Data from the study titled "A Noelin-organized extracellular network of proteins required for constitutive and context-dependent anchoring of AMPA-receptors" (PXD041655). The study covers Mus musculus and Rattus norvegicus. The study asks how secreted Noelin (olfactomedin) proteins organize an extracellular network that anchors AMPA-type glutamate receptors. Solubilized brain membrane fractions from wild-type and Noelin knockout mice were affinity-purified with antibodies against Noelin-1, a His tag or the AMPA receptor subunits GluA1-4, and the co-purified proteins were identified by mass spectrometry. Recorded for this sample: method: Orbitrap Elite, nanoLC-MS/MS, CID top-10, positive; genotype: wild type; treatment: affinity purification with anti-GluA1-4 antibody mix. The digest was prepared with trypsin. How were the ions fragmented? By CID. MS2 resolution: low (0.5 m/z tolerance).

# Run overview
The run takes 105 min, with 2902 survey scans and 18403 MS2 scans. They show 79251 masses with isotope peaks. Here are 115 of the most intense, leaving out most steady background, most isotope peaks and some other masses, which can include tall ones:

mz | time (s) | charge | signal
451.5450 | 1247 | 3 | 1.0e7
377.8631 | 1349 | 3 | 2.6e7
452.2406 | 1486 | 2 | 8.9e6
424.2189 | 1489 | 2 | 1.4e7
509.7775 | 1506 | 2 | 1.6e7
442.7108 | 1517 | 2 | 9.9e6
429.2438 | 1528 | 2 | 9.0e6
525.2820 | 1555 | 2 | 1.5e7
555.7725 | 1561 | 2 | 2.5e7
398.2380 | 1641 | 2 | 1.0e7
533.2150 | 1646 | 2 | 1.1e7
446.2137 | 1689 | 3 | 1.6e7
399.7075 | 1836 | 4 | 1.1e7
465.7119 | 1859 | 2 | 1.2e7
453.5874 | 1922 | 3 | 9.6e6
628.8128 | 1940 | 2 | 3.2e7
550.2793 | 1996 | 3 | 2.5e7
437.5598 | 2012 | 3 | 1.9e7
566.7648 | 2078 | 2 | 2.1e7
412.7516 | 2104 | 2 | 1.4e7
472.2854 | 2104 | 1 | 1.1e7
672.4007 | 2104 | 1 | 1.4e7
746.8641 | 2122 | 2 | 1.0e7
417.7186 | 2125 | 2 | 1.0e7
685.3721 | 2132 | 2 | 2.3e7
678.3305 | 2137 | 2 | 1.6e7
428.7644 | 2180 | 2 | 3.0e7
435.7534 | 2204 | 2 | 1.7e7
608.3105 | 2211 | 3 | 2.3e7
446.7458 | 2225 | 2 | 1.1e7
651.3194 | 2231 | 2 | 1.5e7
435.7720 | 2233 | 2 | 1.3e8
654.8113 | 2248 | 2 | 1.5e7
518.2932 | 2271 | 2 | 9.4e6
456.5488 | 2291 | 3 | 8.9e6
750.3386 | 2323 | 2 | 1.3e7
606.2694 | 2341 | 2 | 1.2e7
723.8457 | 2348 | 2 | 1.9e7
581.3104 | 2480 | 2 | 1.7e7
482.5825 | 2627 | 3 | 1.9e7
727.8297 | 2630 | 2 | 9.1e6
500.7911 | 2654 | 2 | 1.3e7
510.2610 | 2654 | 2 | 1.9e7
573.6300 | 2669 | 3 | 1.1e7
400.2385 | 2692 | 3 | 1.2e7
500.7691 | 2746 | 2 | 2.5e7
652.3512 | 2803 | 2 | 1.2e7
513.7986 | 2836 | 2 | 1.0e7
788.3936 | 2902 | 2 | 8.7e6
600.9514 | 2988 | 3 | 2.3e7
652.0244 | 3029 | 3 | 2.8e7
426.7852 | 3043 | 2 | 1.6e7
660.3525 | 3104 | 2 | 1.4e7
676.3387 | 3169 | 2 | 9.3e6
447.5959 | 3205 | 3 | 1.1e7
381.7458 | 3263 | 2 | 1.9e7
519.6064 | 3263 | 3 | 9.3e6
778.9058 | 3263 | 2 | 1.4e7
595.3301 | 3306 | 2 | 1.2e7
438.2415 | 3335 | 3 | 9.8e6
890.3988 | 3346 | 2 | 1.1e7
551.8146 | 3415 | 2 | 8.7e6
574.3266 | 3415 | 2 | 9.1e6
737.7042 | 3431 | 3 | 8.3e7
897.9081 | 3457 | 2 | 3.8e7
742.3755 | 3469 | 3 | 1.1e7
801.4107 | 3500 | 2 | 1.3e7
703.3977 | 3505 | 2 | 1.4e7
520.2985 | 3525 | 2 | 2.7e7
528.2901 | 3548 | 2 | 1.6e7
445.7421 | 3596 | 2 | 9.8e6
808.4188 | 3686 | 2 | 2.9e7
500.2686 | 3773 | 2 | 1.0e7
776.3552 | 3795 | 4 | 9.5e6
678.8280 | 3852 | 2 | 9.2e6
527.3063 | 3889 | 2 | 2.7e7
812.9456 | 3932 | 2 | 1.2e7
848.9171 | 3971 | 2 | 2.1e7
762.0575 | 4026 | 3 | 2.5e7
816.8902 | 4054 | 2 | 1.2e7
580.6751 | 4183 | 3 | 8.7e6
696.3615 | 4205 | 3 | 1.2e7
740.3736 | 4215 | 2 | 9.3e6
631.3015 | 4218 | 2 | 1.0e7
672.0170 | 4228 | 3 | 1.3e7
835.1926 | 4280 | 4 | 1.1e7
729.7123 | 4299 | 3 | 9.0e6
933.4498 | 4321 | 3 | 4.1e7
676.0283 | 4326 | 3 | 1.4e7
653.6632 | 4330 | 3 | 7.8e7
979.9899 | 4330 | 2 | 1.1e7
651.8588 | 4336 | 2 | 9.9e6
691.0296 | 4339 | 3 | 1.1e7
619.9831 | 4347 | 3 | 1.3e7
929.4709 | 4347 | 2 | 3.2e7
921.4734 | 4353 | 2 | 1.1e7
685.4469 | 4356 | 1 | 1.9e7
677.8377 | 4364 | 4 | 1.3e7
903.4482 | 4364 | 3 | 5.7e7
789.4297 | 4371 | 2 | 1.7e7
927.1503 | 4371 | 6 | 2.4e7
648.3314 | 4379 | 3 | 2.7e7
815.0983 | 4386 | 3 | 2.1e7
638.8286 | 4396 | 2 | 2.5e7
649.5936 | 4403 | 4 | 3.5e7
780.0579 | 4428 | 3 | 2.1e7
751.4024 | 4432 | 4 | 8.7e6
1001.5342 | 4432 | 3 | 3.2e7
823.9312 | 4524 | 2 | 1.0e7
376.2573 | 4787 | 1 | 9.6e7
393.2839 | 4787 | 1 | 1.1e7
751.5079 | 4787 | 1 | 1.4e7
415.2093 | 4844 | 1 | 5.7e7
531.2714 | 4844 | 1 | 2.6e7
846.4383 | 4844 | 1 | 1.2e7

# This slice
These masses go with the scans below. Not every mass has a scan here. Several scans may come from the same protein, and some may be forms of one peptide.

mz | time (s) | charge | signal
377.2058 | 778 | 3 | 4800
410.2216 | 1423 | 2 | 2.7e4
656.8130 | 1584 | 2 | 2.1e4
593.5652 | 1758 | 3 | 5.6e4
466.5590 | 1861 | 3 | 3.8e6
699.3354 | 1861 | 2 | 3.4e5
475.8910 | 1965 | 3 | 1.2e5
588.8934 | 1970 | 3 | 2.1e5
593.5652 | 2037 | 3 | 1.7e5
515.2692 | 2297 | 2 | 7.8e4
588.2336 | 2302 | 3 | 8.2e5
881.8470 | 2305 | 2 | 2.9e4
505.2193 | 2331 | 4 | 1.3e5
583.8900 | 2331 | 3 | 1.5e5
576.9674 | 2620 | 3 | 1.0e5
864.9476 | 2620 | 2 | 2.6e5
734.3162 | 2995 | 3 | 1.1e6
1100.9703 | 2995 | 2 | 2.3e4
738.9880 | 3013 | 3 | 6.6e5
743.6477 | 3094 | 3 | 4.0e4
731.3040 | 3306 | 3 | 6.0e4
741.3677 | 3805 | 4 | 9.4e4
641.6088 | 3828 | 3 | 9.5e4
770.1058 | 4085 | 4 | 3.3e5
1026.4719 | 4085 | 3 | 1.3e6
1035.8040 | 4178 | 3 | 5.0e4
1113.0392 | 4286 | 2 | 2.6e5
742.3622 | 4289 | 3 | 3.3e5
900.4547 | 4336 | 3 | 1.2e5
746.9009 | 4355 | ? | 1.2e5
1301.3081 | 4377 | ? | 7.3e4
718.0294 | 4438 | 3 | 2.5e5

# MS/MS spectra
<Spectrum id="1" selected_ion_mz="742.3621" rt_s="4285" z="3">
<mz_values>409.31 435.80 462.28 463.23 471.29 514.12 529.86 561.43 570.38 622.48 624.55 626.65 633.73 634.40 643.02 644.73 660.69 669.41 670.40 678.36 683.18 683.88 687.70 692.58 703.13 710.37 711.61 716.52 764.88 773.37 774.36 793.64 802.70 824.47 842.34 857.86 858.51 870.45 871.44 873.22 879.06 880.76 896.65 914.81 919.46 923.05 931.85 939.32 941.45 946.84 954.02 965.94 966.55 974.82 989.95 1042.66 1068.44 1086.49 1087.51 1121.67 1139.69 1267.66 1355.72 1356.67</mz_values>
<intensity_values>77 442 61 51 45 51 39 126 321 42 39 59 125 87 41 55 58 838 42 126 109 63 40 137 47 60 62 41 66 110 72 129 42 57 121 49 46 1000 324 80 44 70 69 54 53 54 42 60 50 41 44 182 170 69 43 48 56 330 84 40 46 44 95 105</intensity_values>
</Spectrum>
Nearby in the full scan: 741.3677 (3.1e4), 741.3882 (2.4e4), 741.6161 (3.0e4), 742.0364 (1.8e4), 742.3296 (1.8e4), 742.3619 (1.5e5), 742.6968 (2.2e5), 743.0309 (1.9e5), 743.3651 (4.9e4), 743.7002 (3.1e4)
Match: YLSEEGYPFPTAPPVDPFAK, probability 99%
Source protein: DOMON domain-containing protein FRRS1L (Frrs1l, B1AXV0)
Assignments:
462.28	y(4)
773.37	y(7)
870.45	y(8)
435.80	y(8)²⁺
941.45	y(9)
471.29	y(9)²⁺
1042.66	y(10)
1139.69	y(11)
570.38	y(11)²⁺
692.58	y(13)²⁺
842.34	b(7)
939.32	b(8)
1086.49	b(9)
1355.72	b(12)
678.36	b(12)²⁺
561.43	y(11)-H2O²⁺
793.64	y(15)-H2O²⁺
965.94	y(18)-H2O²⁺
1068.44	b(9)-H2O
633.73	b(11)-H2O²⁺
669.41	b(12)-H2O²⁺
774.36	y(7) iso1
871.44	y(8) iso1
1087.51	b(9) iso1

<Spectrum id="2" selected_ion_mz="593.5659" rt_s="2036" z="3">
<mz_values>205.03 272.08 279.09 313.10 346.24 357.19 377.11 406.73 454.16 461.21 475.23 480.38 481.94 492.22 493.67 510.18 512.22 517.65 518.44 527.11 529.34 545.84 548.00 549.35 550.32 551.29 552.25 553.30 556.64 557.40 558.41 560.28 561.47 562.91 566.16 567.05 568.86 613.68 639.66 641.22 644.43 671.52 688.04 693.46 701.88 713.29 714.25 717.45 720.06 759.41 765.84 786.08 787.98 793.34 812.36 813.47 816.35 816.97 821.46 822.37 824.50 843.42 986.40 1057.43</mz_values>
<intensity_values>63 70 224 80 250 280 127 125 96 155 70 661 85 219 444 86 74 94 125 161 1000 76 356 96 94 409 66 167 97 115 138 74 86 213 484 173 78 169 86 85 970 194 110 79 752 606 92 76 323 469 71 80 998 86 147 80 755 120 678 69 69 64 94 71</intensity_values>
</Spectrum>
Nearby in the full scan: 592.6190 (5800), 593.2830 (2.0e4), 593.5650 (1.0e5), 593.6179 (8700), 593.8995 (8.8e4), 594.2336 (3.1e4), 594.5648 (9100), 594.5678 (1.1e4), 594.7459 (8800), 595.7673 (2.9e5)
Match: M[Oxidation]GGDDVMAC[Propionamide]VHDDNGR, probability 90%
Source protein: DOMON domain-containing protein FRRS1L (Frrs1l, B1AXV0)
Assignments:
346.24	y(3)
461.21	y(4)
713.29	y(6)
357.19	y(6)²⁺
812.36	y(7)
406.73	y(7)²⁺
986.40	y(8)
493.67	y(8)²⁺
1057.43	y(9)
529.34	y(9)²⁺
644.43	y(11)²⁺
701.88	y(12)²⁺
759.41	y(13)²⁺
787.98	y(14)²⁺
816.35	y(15)²⁺
205.03	b(2)
377.11	b(4)
492.22	b(5)
793.34	b(8)
717.45	b(13)²⁺
714.25	y(6) iso1
813.47	y(7) iso1

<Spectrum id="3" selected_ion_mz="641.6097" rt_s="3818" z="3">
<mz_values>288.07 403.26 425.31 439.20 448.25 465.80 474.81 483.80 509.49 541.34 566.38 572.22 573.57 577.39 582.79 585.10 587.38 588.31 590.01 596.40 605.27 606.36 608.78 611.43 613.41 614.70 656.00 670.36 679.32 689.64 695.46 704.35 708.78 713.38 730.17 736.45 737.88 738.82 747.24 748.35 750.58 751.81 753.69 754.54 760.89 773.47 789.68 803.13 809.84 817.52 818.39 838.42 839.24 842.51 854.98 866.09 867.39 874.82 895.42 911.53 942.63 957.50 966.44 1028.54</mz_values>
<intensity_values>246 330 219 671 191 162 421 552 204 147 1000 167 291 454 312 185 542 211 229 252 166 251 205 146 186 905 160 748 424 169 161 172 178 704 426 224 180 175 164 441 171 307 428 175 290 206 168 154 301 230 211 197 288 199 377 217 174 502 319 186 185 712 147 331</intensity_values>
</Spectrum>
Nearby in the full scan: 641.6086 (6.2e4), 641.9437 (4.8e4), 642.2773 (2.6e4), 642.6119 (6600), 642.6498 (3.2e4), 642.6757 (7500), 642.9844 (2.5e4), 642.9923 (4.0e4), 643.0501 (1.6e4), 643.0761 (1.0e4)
Match: HDSSYGTFAS[Formyl]EFYDLR, probability 90%
Source protein: DOMON domain-containing protein FRRS1L (Frrs1l, B1AXV0)
Assignments:
403.26	y(3)
566.38	y(4)
713.38	y(5)
842.51	y(6)
957.50	y(7)
1028.54	y(8)
748.35	b(7)
895.42	b(8)
448.25	b(8)²⁺
966.44	b(9)
483.80	b(9)²⁺
541.34	b(10)²⁺
679.32	b(12)²⁺
760.89	b(13)²⁺
874.82	b(15)²⁺
572.22	b(5)-H2O
866.09	b(15)-H2O²⁺

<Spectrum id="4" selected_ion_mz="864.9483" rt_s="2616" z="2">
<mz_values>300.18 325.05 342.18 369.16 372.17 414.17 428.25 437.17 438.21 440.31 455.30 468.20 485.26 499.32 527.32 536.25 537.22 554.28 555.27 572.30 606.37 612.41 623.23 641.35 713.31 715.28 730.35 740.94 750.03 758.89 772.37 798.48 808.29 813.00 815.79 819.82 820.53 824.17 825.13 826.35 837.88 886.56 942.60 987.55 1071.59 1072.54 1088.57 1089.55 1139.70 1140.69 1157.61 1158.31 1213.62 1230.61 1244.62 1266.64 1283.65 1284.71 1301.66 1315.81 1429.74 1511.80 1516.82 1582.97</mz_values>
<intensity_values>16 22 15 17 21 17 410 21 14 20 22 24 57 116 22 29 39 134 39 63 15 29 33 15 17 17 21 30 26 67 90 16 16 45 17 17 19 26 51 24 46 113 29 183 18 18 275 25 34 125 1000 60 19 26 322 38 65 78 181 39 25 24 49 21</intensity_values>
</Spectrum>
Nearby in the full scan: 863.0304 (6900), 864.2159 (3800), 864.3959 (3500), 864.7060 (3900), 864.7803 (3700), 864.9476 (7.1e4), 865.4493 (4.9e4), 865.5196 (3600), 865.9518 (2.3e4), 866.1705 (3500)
Match: IVSNASS[Dehydrated]TTNC[Carbamidomethyl]LAPLAK, probability 85%
Source protein: glyceraldehyde-3-phosphate dehydrogenase (phosphorylating) (A0ABK0L5J2, Rattus norvegicus)
Assignments:
428.25	y(4)
499.32	y(5)
612.41	y(6)
772.37	y(7)
886.56	y(8)
987.55	y(9)
1088.57	y(10)
1157.61	y(11)
1244.62	y(12)
1315.81	y(13)
1429.74	y(14)
1516.82	y(15)
758.89	y(15)²⁺
300.18	b(3)
485.26	b(5)
572.30	b(6)
641.35	b(7)
1230.61	b(12)
1301.66	b(13)
1511.80	b(15)
1139.70	y(11)-H2O
1140.69	y(11)-NH3
468.20	b(5)-NH3
554.28	b(6)-H2O
623.23	b(7)-H2O
1283.65	b(13)-H2O
1284.71	b(13)-NH3

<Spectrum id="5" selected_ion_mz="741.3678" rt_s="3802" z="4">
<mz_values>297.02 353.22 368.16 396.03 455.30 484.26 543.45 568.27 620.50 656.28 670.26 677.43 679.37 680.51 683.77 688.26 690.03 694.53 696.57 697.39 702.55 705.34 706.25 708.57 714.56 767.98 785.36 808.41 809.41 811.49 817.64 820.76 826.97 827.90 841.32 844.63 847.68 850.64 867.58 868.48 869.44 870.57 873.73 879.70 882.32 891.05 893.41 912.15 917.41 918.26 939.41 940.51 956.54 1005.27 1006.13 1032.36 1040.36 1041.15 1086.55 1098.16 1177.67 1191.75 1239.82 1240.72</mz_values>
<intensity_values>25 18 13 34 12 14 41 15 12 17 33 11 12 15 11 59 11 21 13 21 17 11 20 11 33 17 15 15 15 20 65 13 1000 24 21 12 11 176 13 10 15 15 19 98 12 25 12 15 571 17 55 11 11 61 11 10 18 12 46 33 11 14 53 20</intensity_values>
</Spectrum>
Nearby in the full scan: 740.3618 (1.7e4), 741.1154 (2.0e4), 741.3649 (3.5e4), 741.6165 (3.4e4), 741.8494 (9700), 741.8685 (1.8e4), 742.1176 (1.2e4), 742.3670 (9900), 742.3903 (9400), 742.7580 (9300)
Match: VIISAPSVDAPMFVMGVNHEKYDN[Deamidated]SLK, probability 50% / VIISAPSVDAPMFVMGVN[Deamidated]HEKYDNSLK, probability 20% / VIISAPSVDAPMFVMGVNHEKYDNSLK with an M+1 precursor, probability 15%
Source protein: Glyceraldehyde-3-phosphate dehydrogenase (LOC134480898, A0A0G2K7M1, Rattus norvegicus)
Assignments, taking the likeliest candidate:
694.53	y(18)³⁺
826.97	y(22)³⁺
879.70	y(24)³⁺
917.41	y(25)³⁺
714.56	b(14)²⁺
850.64	y(23)³⁺ or y(7)-H2O

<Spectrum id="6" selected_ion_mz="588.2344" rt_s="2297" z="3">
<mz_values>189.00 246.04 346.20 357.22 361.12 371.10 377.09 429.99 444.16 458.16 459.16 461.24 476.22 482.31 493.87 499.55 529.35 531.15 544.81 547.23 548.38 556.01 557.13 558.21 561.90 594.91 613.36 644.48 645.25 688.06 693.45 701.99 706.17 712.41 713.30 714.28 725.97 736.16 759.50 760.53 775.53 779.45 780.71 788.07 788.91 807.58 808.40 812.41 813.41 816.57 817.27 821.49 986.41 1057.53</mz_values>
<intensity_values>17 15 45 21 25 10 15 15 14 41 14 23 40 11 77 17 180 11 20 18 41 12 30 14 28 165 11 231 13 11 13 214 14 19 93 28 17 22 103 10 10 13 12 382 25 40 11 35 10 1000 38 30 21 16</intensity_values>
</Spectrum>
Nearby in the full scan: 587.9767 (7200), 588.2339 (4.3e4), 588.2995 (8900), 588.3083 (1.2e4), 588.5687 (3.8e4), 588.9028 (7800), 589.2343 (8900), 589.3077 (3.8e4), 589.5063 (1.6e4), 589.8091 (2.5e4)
Relative to scan 2, this peptide measures about 15.99 Da lighter. The peaks in common include scan 2's y(8), y(8)²⁺, y(9)²⁺, y(11)²⁺, y(12)²⁺, y(13)²⁺, y(14)²⁺ and y(15)²⁺. Shifted by that mass: scan 2's b(4) to 361.12.
Match: MGGDDVMAC[Propionamide]VHDDNGR, probability 90%
Source protein: DOMON domain-containing protein FRRS1L (Frrs1l, B1AXV0)
Assignments:
346.20	y(3)
461.24	y(4)
713.30	y(6)
357.22	y(6)²⁺
812.41	y(7)
986.41	y(8)
493.87	y(8)²⁺
529.35	y(9)²⁺
594.91	y(10)²⁺
644.48	y(11)²⁺
701.99	y(12)²⁺
759.50	y(13)²⁺
788.07	y(14)²⁺
816.57	y(15)²⁺
544.81	y(15)³⁺
361.12	b(4)
458.16	b(5)-H2O
557.13	b(6)-H2O
459.16	b(5)-H2O iso1
558.21	b(6)-H2O iso1
714.28	y(6) iso1
813.41	y(7) iso1

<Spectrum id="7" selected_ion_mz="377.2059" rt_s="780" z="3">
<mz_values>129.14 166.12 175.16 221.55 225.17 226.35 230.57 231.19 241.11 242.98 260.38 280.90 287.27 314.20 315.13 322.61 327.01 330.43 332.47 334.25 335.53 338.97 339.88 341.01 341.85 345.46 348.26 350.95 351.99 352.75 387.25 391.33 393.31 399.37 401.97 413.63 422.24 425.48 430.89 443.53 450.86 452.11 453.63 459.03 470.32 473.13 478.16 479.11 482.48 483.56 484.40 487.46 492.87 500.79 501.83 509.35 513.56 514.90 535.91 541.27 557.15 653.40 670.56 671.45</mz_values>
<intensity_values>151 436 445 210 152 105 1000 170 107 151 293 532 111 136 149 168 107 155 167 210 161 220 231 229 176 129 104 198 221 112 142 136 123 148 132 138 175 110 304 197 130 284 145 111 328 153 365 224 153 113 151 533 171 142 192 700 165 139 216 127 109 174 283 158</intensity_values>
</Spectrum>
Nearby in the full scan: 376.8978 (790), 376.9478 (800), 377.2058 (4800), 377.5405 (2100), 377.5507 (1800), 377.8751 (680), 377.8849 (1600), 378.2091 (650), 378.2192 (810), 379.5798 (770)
Match: RLEAAEERR, probability 99%
Source protein: Stathmin-3 (Stmn3, O70166)
Assignments:
175.16	y(1)
166.12	y(2)²⁺
230.57	y(3)²⁺
430.89	y(7)²⁺
487.46	y(8)²⁺
399.37	b(3)
470.32	b(4)
541.27	b(5)
478.16	b(8)²⁺
129.14	a(1)

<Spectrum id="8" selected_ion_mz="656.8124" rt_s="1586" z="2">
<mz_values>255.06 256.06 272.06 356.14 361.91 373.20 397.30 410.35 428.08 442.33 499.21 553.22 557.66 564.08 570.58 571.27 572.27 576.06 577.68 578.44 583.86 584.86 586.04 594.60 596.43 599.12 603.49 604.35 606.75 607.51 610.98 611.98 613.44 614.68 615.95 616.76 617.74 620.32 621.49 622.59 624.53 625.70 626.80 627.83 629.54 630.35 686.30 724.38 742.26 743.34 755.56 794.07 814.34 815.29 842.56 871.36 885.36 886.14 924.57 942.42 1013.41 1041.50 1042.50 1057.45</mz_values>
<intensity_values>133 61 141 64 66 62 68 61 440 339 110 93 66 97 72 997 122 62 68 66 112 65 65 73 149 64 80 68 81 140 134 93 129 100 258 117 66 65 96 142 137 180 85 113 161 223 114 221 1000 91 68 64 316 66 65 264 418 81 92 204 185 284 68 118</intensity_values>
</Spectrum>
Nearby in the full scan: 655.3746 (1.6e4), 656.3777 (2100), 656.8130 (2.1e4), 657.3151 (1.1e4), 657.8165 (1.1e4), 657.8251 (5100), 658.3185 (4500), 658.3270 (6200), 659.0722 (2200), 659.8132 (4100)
Match: [Formyl]-ARGDAGADEAVPR, probability 80%
Source protein: DOMON domain-containing protein FRRS1L (Frrs1l, B1AXV0), if the peptide is right
Assignments:
272.06	y(2)
442.33	y(4)
571.27	y(5)
686.30	y(6)
814.34	y(8)
885.36	y(9)
1057.45	y(11)
607.51	y(12)²⁺
428.08	b(4)
499.21	b(5)
742.26	b(8)
871.36	b(9)
942.42	b(10)
1041.50	b(11)
255.06	y(2)-NH3
553.22	y(5)-H2O
724.38	b(8)-H2O
572.27	y(5) iso1
743.34	b(8) iso1
815.29	y(8) iso1
1042.50	b(11) iso1

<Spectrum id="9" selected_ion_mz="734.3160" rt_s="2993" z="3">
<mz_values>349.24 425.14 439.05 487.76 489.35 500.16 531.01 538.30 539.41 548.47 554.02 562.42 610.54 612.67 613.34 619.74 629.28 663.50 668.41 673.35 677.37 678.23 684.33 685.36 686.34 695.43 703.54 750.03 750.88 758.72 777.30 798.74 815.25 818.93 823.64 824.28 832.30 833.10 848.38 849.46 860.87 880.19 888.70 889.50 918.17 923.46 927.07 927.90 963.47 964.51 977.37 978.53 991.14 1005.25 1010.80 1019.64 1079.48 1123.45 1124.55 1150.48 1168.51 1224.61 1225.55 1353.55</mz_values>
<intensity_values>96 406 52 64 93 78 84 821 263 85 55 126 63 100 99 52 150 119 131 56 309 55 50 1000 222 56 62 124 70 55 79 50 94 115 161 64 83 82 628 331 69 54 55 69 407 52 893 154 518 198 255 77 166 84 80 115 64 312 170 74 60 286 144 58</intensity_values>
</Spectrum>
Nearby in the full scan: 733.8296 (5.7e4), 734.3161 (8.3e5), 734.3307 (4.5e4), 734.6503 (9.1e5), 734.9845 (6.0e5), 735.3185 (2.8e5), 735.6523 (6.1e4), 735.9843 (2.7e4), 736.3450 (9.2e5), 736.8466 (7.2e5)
Match: YGKPGC[Carbamidomethyl]NAETC[Carbamidomethyl]DYFLSYR, probability 99%
Source protein: DOMON domain-containing protein FRRS1L (Frrs1l, B1AXV0)
Assignments:
425.14	y(3)
538.30	y(4)
685.36	y(5)
963.47	y(7)
1123.45	y(8)
562.42	y(8)²⁺
1224.61	y(9)
612.67	y(9)²⁺
927.07	y(15)²⁺
991.14	y(16)²⁺
1019.64	y(17)²⁺
349.24	b(3)
777.30	b(7)
977.37	b(9)
489.35	b(9)²⁺
619.74	b(11)²⁺
758.72	b(13)²⁺
832.30	b(14)²⁺
750.03	b(13)-H2O²⁺
923.46	b(16)-H2O²⁺
677.37	b(12)²⁺ or y(10)²⁺
848.38	y(6) or b(8)
539.41	y(4) iso1
686.34	y(5) iso1
964.51	y(7) iso1
978.53	b(9) iso1
1124.55	y(8) iso1
1225.55	y(9) iso1

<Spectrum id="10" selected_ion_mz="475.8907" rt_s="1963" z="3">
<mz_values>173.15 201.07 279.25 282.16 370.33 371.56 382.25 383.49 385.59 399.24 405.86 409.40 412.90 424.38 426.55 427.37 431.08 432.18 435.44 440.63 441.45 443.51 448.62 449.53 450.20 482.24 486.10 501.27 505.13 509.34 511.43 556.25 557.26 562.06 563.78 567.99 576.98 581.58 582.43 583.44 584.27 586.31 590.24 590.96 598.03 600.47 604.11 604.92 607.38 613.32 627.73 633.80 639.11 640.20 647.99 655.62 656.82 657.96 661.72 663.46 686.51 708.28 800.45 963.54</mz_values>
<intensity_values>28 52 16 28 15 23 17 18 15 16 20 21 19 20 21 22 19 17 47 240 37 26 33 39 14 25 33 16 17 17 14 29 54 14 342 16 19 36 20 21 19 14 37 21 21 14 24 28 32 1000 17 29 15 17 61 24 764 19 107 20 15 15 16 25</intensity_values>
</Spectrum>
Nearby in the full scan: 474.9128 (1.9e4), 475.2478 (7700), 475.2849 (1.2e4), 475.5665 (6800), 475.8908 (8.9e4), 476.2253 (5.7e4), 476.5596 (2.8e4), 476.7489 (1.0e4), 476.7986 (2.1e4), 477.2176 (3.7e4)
Match: ISVYYNEASS[Formyl]HK, probability 70% / ISVYYNEAS[Formyl]SHK, probability 20%
Too few site-determining ions to place the modification firmly.
Source protein: Tubulin beta-3 chain (Tubb3, Q9ERD7)
Assignments, taking the likeliest candidate:
486.10	y(4)
557.26	y(5)
963.54	y(8)
482.24	y(8)²⁺
563.78	y(9)²⁺
613.32	y(10)²⁺
656.82	y(11)²⁺
201.07	b(2)
282.16	b(3)-H2O
173.15	a(2)

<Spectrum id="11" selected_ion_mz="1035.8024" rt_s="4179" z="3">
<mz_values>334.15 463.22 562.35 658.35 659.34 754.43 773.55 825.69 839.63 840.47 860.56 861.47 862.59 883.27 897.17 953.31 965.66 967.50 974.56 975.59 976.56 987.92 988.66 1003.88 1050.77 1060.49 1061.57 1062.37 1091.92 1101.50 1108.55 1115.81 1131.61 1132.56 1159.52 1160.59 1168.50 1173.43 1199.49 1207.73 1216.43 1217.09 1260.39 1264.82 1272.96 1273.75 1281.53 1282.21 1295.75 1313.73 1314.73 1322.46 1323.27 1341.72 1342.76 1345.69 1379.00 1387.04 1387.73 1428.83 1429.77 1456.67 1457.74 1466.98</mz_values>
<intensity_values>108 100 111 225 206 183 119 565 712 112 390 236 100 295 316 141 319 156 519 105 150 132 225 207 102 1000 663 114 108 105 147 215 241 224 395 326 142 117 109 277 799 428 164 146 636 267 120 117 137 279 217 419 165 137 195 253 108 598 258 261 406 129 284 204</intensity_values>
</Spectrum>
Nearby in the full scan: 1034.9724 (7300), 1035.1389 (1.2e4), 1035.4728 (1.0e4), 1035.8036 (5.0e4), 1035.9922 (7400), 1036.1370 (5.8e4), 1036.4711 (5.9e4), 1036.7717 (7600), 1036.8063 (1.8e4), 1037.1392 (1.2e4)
Match: FWEVISDEHGIDPSGNYVGDS[Formyl]DLQLER, probability 30% / FWEVISDEHGIDPS[Formyl]GNYVGDSDLQLER, probability 25% / FWEVIS[Formyl]DEHGIDPSGNYVGDSDLQLER, probability 10%
Too few site-determining ions to place the modification firmly.
Source protein: Tubulin beta-3 chain (Tubb3, Q9ERD7), if the peptide is right
Assignments, taking the likeliest candidate:
658.35	y(5)
773.55	y(6)
1060.49	y(9)
1159.52	y(10)
839.63	y(15)²⁺
897.17	y(16)²⁺
953.31	y(17)²⁺
1050.77	y(19)²⁺
1216.43	y(22)²⁺
1272.96	y(23)²⁺
1387.04	y(25)²⁺
334.15	b(2)
463.22	b(3)
562.35	b(4)
1428.83	b(12)
1281.53	b(23)²⁺
754.43	b(13)-H2O²⁺
1322.46	y(11) or y(24)²⁺
1061.57	y(9) iso1
1160.59	y(10) iso1

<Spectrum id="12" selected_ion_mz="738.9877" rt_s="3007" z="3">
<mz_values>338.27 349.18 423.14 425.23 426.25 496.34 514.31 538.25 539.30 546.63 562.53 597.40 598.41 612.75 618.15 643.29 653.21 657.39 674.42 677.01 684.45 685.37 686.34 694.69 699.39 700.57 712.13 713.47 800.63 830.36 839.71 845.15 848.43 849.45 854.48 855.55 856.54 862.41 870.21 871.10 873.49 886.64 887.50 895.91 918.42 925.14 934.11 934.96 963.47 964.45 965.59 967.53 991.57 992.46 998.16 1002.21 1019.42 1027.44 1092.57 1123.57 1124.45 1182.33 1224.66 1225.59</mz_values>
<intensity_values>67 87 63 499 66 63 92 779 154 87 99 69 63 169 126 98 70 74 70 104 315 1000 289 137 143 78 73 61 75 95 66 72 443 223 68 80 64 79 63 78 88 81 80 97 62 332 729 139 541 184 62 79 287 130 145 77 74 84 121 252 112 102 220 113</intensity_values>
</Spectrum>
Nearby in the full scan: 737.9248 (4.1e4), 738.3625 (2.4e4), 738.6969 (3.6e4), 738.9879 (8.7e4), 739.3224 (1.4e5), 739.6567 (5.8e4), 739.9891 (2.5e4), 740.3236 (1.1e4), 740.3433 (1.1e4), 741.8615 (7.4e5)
Against scan 9, the neutral mass is about 14.02 Da heavier. Shared peaks include scan 9's y(3), y(4), y(5), y(7), y(8), y(8)²⁺, y(9) and y(9)²⁺. Shifted by that mass, divided by the ion's charge: that scan's b(9) to 991.57, b(9)²⁺ to 496.34, y(15)²⁺ to 934.11, y(16)²⁺ to 998.16.
Match: YGKPGC[Propionamide]NAETC[Carbamidomethyl]DYFLSYR, probability 70%
Source protein: DOMON domain-containing protein FRRS1L (Frrs1l, B1AXV0), if the peptide is right
Assignments:
338.27	y(2)
425.23	y(3)
538.25	y(4)
685.37	y(5)
848.43	y(6)
963.47	y(7)
1123.57	y(8)
562.53	y(8)²⁺
1224.66	y(9)
612.75	y(9)²⁺
934.11	y(15)²⁺
998.16	y(16)²⁺
349.18	b(3)
862.41	b(8)
991.57	b(9)
496.34	b(9)²⁺
1092.57	b(10)
546.63	b(10)²⁺
684.45	b(12)²⁺
895.91	b(15)²⁺
925.14	y(15)-H2O²⁺
830.36	y(6)-H2O or b(14)-H2O²⁺
426.25	y(3) iso1
539.30	y(4) iso1
686.34	y(5) iso1
849.45	y(6) iso1
964.45	y(7) iso1
992.46	b(9) iso1
1124.45	y(8) iso1
1225.59	y(9) iso1

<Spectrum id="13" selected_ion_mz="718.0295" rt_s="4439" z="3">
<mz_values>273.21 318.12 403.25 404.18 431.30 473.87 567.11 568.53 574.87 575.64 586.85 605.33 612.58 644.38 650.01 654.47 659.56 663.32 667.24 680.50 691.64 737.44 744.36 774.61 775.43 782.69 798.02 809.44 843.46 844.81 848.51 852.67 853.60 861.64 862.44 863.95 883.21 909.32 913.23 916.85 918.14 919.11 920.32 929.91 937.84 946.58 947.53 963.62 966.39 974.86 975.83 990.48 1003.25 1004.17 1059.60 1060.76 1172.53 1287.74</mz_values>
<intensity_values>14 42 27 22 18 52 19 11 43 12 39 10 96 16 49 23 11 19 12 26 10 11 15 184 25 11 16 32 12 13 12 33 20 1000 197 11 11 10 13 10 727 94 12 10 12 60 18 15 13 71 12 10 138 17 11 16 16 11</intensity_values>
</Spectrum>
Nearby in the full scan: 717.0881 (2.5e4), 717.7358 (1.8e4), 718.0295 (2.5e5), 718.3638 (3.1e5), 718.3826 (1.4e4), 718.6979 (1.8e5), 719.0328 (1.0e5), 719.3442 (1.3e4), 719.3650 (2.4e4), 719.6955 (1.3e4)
Match: FGIIC[Propionamide]MEDLIHEIYTVGK, probability 90%
Source protein: Large ribosomal subunit protein uL30 (Rpl7, P14148)
Assignments:
680.50	y(6)
809.44	y(7)
946.58	y(8)
473.87	y(8)²⁺
586.85	y(10)²⁺
774.61	y(13)²⁺
861.64	y(14)²⁺
574.87	y(14)³⁺
918.14	y(15)²⁺
612.58	y(15)³⁺
650.01	y(16)³⁺
1003.25	y(17)²⁺
318.12	b(3)
403.25	a(4)
947.53	y(8) iso1

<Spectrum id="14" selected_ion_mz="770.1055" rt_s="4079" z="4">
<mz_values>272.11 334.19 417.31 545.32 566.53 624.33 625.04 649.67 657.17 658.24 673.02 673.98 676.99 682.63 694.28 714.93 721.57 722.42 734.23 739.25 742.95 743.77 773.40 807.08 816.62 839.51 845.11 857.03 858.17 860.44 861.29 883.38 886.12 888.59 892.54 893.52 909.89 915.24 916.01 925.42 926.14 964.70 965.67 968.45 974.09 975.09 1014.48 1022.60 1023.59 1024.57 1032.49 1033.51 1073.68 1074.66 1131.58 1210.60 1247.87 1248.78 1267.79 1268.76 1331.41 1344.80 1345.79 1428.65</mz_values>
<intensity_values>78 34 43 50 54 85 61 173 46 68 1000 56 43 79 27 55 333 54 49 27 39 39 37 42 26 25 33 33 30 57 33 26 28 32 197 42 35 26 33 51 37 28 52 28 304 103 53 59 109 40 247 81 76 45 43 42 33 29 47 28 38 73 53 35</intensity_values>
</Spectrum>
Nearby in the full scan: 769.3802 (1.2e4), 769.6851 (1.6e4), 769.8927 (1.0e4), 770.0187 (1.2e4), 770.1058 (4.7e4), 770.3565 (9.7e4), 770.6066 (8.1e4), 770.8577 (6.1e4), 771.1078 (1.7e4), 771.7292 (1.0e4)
Match: FWEVISDEHGIDPSGNYVGDSDLQLER, probability 99%
Source protein: Tubulin beta-3 chain (Tubb3, Q9ERD7)
Assignments:
417.31	y(3)
545.32	y(4)
658.24	y(5)
773.40	y(6)
860.44	y(7)
1032.49	y(9)
1131.58	y(10)
334.19	b(2)
1428.65	b(12)
892.54	b(16)²⁺
974.09	b(17)²⁺
1023.59	b(18)²⁺
1210.60	b(22)²⁺
861.29	y(7) iso1
1033.51	y(9) iso1

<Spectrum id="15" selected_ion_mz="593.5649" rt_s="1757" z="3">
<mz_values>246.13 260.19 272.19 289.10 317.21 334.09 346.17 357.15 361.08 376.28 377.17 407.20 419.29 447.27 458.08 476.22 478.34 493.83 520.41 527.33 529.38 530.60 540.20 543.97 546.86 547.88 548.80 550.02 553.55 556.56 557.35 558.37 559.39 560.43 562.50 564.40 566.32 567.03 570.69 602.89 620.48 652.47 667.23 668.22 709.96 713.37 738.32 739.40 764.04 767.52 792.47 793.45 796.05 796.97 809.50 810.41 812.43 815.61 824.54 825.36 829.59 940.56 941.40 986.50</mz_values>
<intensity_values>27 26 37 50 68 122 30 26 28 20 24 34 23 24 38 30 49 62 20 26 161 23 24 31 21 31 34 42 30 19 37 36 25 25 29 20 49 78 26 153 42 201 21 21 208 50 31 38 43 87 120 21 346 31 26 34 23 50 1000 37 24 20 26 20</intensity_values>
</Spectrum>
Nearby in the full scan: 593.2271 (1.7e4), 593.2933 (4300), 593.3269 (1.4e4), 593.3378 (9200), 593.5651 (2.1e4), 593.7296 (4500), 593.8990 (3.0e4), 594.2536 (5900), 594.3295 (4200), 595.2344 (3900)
Same precursor as scan 2, but 5 min earlier. A modification may sit on another residue here, which would move the fragments between the two sites. Recurring here: that scan's y(3), y(6), y(7), y(8), y(8)²⁺ and y(9)²⁺.
Match: MGGDDVM[Oxidation]AC[Propionamide]VHDDNGR, probability 90%
Source protein: DOMON domain-containing protein FRRS1L (Frrs1l, B1AXV0)
Assignments:
346.17	y(3)
713.37	y(6)
812.43	y(7)
986.50	y(8)
493.83	y(8)²⁺
529.38	y(9)²⁺
602.89	y(10)²⁺
652.47	y(11)²⁺
709.96	y(12)²⁺
767.52	y(13)²⁺
796.05	y(14)²⁺
824.54	y(15)²⁺
246.13	b(3)
361.08	b(4)
476.22	b(5)

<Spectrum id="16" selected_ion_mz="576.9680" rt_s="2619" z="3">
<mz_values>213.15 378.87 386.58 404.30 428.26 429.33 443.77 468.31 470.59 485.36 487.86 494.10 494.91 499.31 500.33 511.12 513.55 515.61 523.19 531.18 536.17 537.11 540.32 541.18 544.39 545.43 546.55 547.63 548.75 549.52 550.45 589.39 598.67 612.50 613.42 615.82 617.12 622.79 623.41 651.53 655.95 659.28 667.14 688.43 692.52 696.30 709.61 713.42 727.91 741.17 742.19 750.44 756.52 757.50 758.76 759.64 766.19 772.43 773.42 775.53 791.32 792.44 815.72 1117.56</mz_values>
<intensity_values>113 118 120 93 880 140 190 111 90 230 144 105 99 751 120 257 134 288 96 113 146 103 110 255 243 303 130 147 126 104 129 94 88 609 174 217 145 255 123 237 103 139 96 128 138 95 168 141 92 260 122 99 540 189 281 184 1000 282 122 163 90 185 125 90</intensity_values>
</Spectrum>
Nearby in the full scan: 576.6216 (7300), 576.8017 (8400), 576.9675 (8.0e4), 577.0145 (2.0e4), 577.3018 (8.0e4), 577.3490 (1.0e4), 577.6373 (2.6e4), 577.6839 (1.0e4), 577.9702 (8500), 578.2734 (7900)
Match: no reliable match

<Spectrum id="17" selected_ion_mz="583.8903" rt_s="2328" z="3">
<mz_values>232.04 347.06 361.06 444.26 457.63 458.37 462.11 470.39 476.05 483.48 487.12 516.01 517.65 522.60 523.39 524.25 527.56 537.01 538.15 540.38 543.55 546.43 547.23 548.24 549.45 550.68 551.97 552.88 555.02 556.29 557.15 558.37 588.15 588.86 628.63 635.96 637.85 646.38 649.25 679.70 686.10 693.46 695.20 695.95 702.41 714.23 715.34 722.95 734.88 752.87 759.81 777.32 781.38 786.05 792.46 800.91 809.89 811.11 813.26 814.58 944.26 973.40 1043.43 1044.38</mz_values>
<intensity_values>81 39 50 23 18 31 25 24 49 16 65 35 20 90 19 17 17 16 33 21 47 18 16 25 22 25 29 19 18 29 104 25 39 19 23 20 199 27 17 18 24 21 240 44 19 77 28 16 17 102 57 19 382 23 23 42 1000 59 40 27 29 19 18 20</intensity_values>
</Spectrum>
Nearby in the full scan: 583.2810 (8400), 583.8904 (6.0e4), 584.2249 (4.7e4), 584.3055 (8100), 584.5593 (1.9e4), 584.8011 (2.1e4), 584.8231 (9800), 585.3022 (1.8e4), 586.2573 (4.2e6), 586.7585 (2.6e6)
Against scan 6, the neutral mass is about 13.03 Da lighter. Recurring here: scan 6's b(4). Shifted by that mass, divided by the ion's charge: that scan's y(8)²⁺ to 487.12, y(9)²⁺ to 522.60, y(10)²⁺ to 588.15, y(11)²⁺ to 637.85, y(12)²⁺ to 695.20.
Match: MGGDDVMAC[Carbamidomethyl]VHDDN[Deamidated]GR, probability 99%
Source protein: DOMON domain-containing protein FRRS1L (Frrs1l, B1AXV0)
Assignments:
232.04	y(2)
347.06	y(3)
462.11	y(4)
714.23	y(6)
813.26	y(7)
487.12	y(8)²⁺
1044.38	y(9)
522.60	y(9)²⁺
588.15	y(10)²⁺
637.85	y(11)²⁺
695.20	y(12)²⁺
752.87	y(13)²⁺
781.38	y(14)²⁺
809.89	y(15)²⁺
361.06	b(4)
476.05	b(5)
759.81	b(14)²⁺
557.15	b(6)-H2O
715.34	y(6) iso1

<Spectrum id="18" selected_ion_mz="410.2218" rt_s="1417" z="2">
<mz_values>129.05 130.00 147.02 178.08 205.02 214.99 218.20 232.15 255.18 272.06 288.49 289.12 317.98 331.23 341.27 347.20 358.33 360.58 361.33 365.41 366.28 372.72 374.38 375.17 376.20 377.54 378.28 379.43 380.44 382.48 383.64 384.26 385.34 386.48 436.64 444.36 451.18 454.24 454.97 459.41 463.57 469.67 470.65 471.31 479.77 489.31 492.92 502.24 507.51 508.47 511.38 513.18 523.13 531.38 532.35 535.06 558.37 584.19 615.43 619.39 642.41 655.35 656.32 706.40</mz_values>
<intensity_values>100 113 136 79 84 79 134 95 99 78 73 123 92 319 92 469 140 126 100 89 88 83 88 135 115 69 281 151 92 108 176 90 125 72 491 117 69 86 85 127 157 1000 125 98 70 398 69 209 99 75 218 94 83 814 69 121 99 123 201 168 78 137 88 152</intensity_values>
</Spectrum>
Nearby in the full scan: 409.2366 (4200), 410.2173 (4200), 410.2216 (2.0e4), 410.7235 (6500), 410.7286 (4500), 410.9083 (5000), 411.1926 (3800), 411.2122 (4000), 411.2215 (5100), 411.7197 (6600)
Match: C[Carbamidomethyl]QSILAK, probability 99%
Source protein: G-protein coupled receptor 37-like 1 (Gpr37l1, Q99JG2)
Assignments:
147.02	y(1)
218.20	y(2)
331.23	y(3)
444.36	y(4)
531.38	y(5)
289.12	b(2)
376.20	b(3)
489.31	b(4)
642.41	y(6)-NH3
272.06	b(2)-NH3
655.35	b(6)-H2O
532.35	y(5) iso1

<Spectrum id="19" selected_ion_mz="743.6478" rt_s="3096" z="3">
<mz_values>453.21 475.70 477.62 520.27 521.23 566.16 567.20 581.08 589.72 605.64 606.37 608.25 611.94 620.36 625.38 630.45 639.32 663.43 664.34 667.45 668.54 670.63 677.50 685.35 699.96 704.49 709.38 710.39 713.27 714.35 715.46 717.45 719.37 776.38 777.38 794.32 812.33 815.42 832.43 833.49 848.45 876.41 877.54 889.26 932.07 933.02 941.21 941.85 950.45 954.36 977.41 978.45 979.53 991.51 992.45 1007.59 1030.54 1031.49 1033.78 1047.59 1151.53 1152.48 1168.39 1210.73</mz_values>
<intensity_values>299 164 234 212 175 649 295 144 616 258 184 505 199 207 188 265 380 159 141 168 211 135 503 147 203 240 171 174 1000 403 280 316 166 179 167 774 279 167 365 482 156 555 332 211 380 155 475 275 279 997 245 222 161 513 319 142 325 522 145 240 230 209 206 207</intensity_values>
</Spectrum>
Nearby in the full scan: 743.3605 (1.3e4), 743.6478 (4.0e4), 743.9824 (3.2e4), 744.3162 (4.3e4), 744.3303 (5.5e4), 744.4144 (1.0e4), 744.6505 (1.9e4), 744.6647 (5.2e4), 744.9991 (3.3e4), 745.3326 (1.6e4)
Relative to scan 9, the neutral mass is about 28.00 Da heavier. Recurring here: scan 9's b(9) and b(14)²⁺. Moved by the same mass: scan 9's y(3) to 453.21, y(4) to 566.16, y(5) to 713.27, y(7) to 991.51, y(8) to 1151.53.
Match: YGKPGC[Carbamidomethyl]NAETC[Carbamidomethyl]DYFLS[Formyl]YR, probability 85%
Source protein: DOMON domain-containing protein FRRS1L (Frrs1l, B1AXV0)
Assignments:
453.21	y(3)
566.16	y(4)
713.27	y(5)
876.41	y(6)
991.51	y(7)
1151.53	y(8)
941.21	y(15)²⁺
1033.78	y(17)²⁺
663.43	b(6)
848.45	b(8)
977.41	b(9)
677.50	b(12)²⁺
832.43	b(14)²⁺
889.26	b(15)²⁺
567.20	y(4) iso1
714.35	y(5) iso1
877.54	y(6) iso1
992.45	y(7) iso1
1152.48	y(8) iso1

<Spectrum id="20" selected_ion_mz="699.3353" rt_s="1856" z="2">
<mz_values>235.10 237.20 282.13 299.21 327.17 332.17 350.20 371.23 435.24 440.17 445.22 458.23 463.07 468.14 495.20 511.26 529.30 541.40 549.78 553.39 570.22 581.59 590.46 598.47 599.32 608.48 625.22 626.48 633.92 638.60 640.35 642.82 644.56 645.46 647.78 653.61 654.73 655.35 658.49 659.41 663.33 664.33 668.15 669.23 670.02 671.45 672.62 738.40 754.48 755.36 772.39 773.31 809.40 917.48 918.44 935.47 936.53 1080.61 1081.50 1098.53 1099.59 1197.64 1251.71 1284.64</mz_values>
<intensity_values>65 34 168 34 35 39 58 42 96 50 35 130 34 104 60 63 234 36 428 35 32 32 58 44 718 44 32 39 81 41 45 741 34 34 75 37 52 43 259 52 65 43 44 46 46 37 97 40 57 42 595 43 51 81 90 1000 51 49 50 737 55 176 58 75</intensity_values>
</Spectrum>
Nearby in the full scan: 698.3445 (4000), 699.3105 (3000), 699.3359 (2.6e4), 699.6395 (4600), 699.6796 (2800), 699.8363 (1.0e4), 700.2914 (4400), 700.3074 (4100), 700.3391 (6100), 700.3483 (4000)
Match: ISVYYNEASSHK, probability 99%
Source protein: Tubulin beta-3 chain (Tubb3, Q9ERD7)
Assignments:
371.23	y(3)
458.23	y(4)
529.30	y(5)
658.49	y(6)
772.39	y(7)
935.47	y(8)
468.14	y(8)²⁺
1098.53	y(9)
549.78	y(9)²⁺
1197.64	y(10)
599.32	y(10)²⁺
1284.64	y(11)
642.82	y(11)²⁺
1251.71	b(11)
440.17	y(4)-H2O
511.26	y(5)-H2O
640.35	y(6)-H2O
754.48	y(7)-H2O
917.48	y(8)-H2O
918.44	y(8)-NH3
1080.61	y(9)-H2O
1081.50	y(9)-NH3
633.92	y(11)-H2O²⁺
282.13	b(3)-H2O
445.22	b(4)-H2O
608.48	b(5)-H2O
435.24	a(4)
659.41	y(6) iso1
773.31	y(7) iso1
936.53	y(8) iso1
1099.59	y(9) iso1

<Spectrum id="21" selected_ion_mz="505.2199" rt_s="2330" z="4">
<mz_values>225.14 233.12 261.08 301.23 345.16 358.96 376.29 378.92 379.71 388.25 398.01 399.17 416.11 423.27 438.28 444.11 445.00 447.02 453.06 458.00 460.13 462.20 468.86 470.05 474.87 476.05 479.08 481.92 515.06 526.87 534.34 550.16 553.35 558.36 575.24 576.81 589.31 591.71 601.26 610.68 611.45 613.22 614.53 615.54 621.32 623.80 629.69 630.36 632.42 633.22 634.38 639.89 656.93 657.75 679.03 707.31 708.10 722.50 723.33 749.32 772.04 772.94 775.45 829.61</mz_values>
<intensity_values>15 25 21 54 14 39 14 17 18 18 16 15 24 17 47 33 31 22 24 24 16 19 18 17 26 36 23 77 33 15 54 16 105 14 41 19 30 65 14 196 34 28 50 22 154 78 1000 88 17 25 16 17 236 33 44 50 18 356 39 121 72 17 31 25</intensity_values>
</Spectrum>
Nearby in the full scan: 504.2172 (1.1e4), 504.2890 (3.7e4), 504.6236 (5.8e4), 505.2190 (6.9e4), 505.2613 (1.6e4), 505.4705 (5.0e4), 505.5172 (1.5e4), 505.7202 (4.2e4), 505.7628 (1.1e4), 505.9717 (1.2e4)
Against scan 6, the neutral mass is about 255.17 Da heavier. Shifted by that mass, divided by the ion's charge: scan 6's y(8)²⁺ to 621.32 (y(10)²⁺ here), y(9)²⁺ to 656.93 (y(11)²⁺ here), y(10)²⁺ to 722.50 (y(12)²⁺ here), y(11)²⁺ to 772.04 (y(13)²⁺ here), y(12)²⁺ to 829.61 (y(14)²⁺ here).
Match: MGGDDVMAC[Propionamide]VHDDNGRVR, probability 75%
Source protein: DOMON domain-containing protein FRRS1L (Frrs1l, B1AXV0), if the peptide is right
Assignments:
534.34	y(9)²⁺
621.32	y(10)²⁺
656.93	y(11)²⁺
722.50	y(12)²⁺
772.04	y(13)²⁺
829.61	y(14)²⁺
553.35	y(14)³⁺
610.68	y(16)³⁺
629.69	y(17)³⁺
575.24	b(6)
749.32	a(8)

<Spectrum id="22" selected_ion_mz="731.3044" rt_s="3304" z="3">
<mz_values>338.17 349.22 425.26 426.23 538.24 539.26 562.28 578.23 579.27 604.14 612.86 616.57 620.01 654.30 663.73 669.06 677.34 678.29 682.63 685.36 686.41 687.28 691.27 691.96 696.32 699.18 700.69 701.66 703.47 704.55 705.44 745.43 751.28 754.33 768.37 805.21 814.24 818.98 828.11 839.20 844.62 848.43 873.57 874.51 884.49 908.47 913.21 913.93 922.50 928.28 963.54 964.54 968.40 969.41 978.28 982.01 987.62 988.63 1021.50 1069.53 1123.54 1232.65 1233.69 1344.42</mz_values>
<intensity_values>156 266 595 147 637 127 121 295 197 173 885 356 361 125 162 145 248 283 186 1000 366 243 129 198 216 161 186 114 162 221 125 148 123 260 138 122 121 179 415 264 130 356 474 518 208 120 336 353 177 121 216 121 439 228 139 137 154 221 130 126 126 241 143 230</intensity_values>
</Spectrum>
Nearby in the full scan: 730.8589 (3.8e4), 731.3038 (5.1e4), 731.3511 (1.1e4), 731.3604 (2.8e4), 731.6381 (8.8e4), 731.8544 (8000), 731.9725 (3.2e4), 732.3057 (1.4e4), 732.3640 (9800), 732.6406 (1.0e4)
Relative to scan 9, this peptide measures about 9.03 Da lighter. The peaks in common include scan 9's b(3), y(3), y(4), y(5), y(7), y(8), y(8)²⁺ and y(9)²⁺. Moved by the same mass, divided by the ion's charge: that scan's b(7) to 768.37, b(9) to 968.40, b(13)²⁺ to 754.33, b(14)²⁺ to 828.11, y(15)²⁺ to 922.50.
Match: YGKPGC[Trioxidation]NAETC[Carbamidomethyl]DYFLSYR, probability 85%
Source protein: DOMON domain-containing protein FRRS1L (Frrs1l, B1AXV0)
Assignments:
338.17	y(2)
425.26	y(3)
538.24	y(4)
685.36	y(5)
848.43	y(6)
963.54	y(7)
1123.54	y(8)
562.28	y(8)²⁺
612.86	y(9)²⁺
873.57	y(14)²⁺
922.50	y(15)²⁺
349.22	b(3)
654.30	b(6)
768.37	b(7)
839.20	b(8)
968.40	b(9)
1069.53	b(10)
1344.42	b(12)
754.33	b(13)²⁺
828.11	b(14)²⁺
884.49	b(15)²⁺
751.28	b(7)-NH3
663.73	b(12)-H2O²⁺
745.43	b(13)-H2O²⁺
818.98	b(14)-H2O²⁺
677.34	y(10)²⁺ or y(17)³⁺
426.23	y(3) iso1
539.26	y(4) iso1
686.41	y(5) iso1
964.54	y(7) iso1
969.41	b(9) iso1

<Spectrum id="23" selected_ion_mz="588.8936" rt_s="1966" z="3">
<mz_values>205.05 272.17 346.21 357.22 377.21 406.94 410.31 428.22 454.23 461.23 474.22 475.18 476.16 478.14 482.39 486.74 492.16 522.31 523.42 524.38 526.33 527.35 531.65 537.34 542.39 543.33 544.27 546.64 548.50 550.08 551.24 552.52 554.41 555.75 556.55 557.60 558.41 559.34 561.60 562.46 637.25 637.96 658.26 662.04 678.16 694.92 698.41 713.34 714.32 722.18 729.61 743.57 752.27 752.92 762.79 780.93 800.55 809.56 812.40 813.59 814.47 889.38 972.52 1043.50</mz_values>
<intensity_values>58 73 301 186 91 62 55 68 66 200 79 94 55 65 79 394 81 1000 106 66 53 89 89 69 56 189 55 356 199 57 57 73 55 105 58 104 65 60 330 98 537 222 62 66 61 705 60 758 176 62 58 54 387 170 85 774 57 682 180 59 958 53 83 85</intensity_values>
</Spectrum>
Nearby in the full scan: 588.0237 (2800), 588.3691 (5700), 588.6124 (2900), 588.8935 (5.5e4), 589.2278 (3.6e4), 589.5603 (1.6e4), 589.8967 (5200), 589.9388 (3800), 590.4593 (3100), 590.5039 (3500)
Against scan 15, the neutral mass is about 14.01 Da lighter. Recurring here: scan 15's y(3), y(6) and y(7). Moved by the same mass, divided by the ion's charge: scan 15's y(8) to 972.52, y(8)²⁺ to 486.74, y(9)²⁺ to 522.31.
Match: M[Oxidation]GGDDVMAC[Carbamidomethyl]VHDDNGR, probability 99%
Source protein: DOMON domain-containing protein FRRS1L (Frrs1l, B1AXV0)
Assignments:
346.21	y(3)
461.23	y(4)
713.34	y(6)
357.22	y(6)²⁺
812.40	y(7)
972.52	y(8)
486.74	y(8)²⁺
1043.50	y(9)
522.31	y(9)²⁺
637.25	y(11)²⁺
694.92	y(12)²⁺
752.27	y(13)²⁺
780.93	y(14)²⁺
809.56	y(15)²⁺
205.05	b(2)
377.21	b(4)
492.16	b(5)
722.18	b(7)
474.22	b(5)-H2O
714.32	y(6) iso1
813.59	y(7) iso1

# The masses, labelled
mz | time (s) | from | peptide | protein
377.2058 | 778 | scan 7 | RLEAAEERR | Stmn3
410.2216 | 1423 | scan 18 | C[Carbamidomethyl]QSILAK | Gpr37l1
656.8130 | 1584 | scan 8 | [Formyl]-ARGDAGADEAVPR (uncertain) | Frrs1l, if the peptide is right
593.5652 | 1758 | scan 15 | MGGDDVM[Oxidation]AC[Propionamide]VHDDNGR | Frrs1l
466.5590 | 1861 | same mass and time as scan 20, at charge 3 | ISVYYNEASSHK | Tubb3
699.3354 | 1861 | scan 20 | ISVYYNEASSHK | Tubb3
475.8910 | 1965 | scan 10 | ISVYYNEASS[Formyl]HK (site uncertain) | Tubb3
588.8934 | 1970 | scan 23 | M[Oxidation]GGDDVMAC[Carbamidomethyl]VHDDNGR | Frrs1l
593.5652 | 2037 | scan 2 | M[Oxidation]GGDDVMAC[Propionamide]VHDDNGR | Frrs1l
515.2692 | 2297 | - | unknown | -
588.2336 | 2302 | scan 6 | MGGDDVMAC[Propionamide]VHDDNGR | Frrs1l
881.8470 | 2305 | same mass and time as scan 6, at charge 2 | MGGDDVMAC[Propionamide]VHDDNGR | Frrs1l
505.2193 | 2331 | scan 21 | MGGDDVMAC[Propionamide]VHDDNGRVR (uncertain) | Frrs1l, if the peptide is right
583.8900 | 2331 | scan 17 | MGGDDVMAC[Carbamidomethyl]VHDDN[Deamidated]GR | Frrs1l
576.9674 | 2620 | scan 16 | unknown | -
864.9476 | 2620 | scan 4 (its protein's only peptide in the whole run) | IVSNASS[Dehydrated]TTNC[Carbamidomethyl]LAPLAK | glyceraldehyde-3-phosphate dehydrogenase (phosphorylating) (A0ABK0L5J2) (rests on one peptide)
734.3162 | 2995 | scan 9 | YGKPGC[Carbamidomethyl]NAETC[Carbamidomethyl]DYFLSYR | Frrs1l
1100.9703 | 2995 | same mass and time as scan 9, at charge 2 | YGKPGC[Carbamidomethyl]NAETC[Carbamidomethyl]DYFLSYR | Frrs1l
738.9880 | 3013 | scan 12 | YGKPGC[Propionamide]NAETC[Carbamidomethyl]DYFLSYR (uncertain) | Frrs1l, if the peptide is right
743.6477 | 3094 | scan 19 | YGKPGC[Carbamidomethyl]NAETC[Carbamidomethyl]DYFLS[Formyl]YR | Frrs1l
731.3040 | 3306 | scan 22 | YGKPGC[Trioxidation]NAETC[Carbamidomethyl]DYFLSYR | Frrs1l
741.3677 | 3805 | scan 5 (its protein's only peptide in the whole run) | VIISAPSVDAPMFVMGVNHEKYDN[Deamidated]SLK (modification uncertain) | Glyceraldehyde-3-phosphate dehydrogenase (A0A0G2K7M1) (rests on one peptide)
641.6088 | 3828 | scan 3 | HDSSYGTFAS[Formyl]EFYDLR | Frrs1l
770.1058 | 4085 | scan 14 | FWEVISDEHGIDPSGNYVGDSDLQLER | Tubb3
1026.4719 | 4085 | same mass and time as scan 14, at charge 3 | FWEVISDEHGIDPSGNYVGDSDLQLER | Tubb3
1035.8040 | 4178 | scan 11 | FWEVISDEHGIDPSGNYVGDS[Formyl]DLQLER (only a guess) | Tubb3, if the peptide is right
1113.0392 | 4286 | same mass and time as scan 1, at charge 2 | YLSEEGYPFPTAPPVDPFAK | Frrs1l
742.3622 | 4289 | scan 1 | YLSEEGYPFPTAPPVDPFAK | Frrs1l
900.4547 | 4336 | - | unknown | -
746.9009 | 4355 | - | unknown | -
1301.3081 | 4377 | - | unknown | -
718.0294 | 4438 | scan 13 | FGIIC[Propionamide]MEDLIHEIYTVGK | Rpl7

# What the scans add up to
- Scans 1, 2, 3, 6, 9, 15, 17, 19, 22 and 23: 4 peptides of DOMON domain-containing protein FRRS1L (Frrs1l, B1AXV0). These scans cover residues 59-94, 109-126 and 154-169 of its 293 residues. Scans 8, 12 and 21 may belong here too.
- Scans 10, 14 and 20: 2 peptides of Tubulin beta-3 chain (Tubb3, Q9ERD7). These scans cover residues 20-58 of its 450 residues. Scan 11 may belong here too.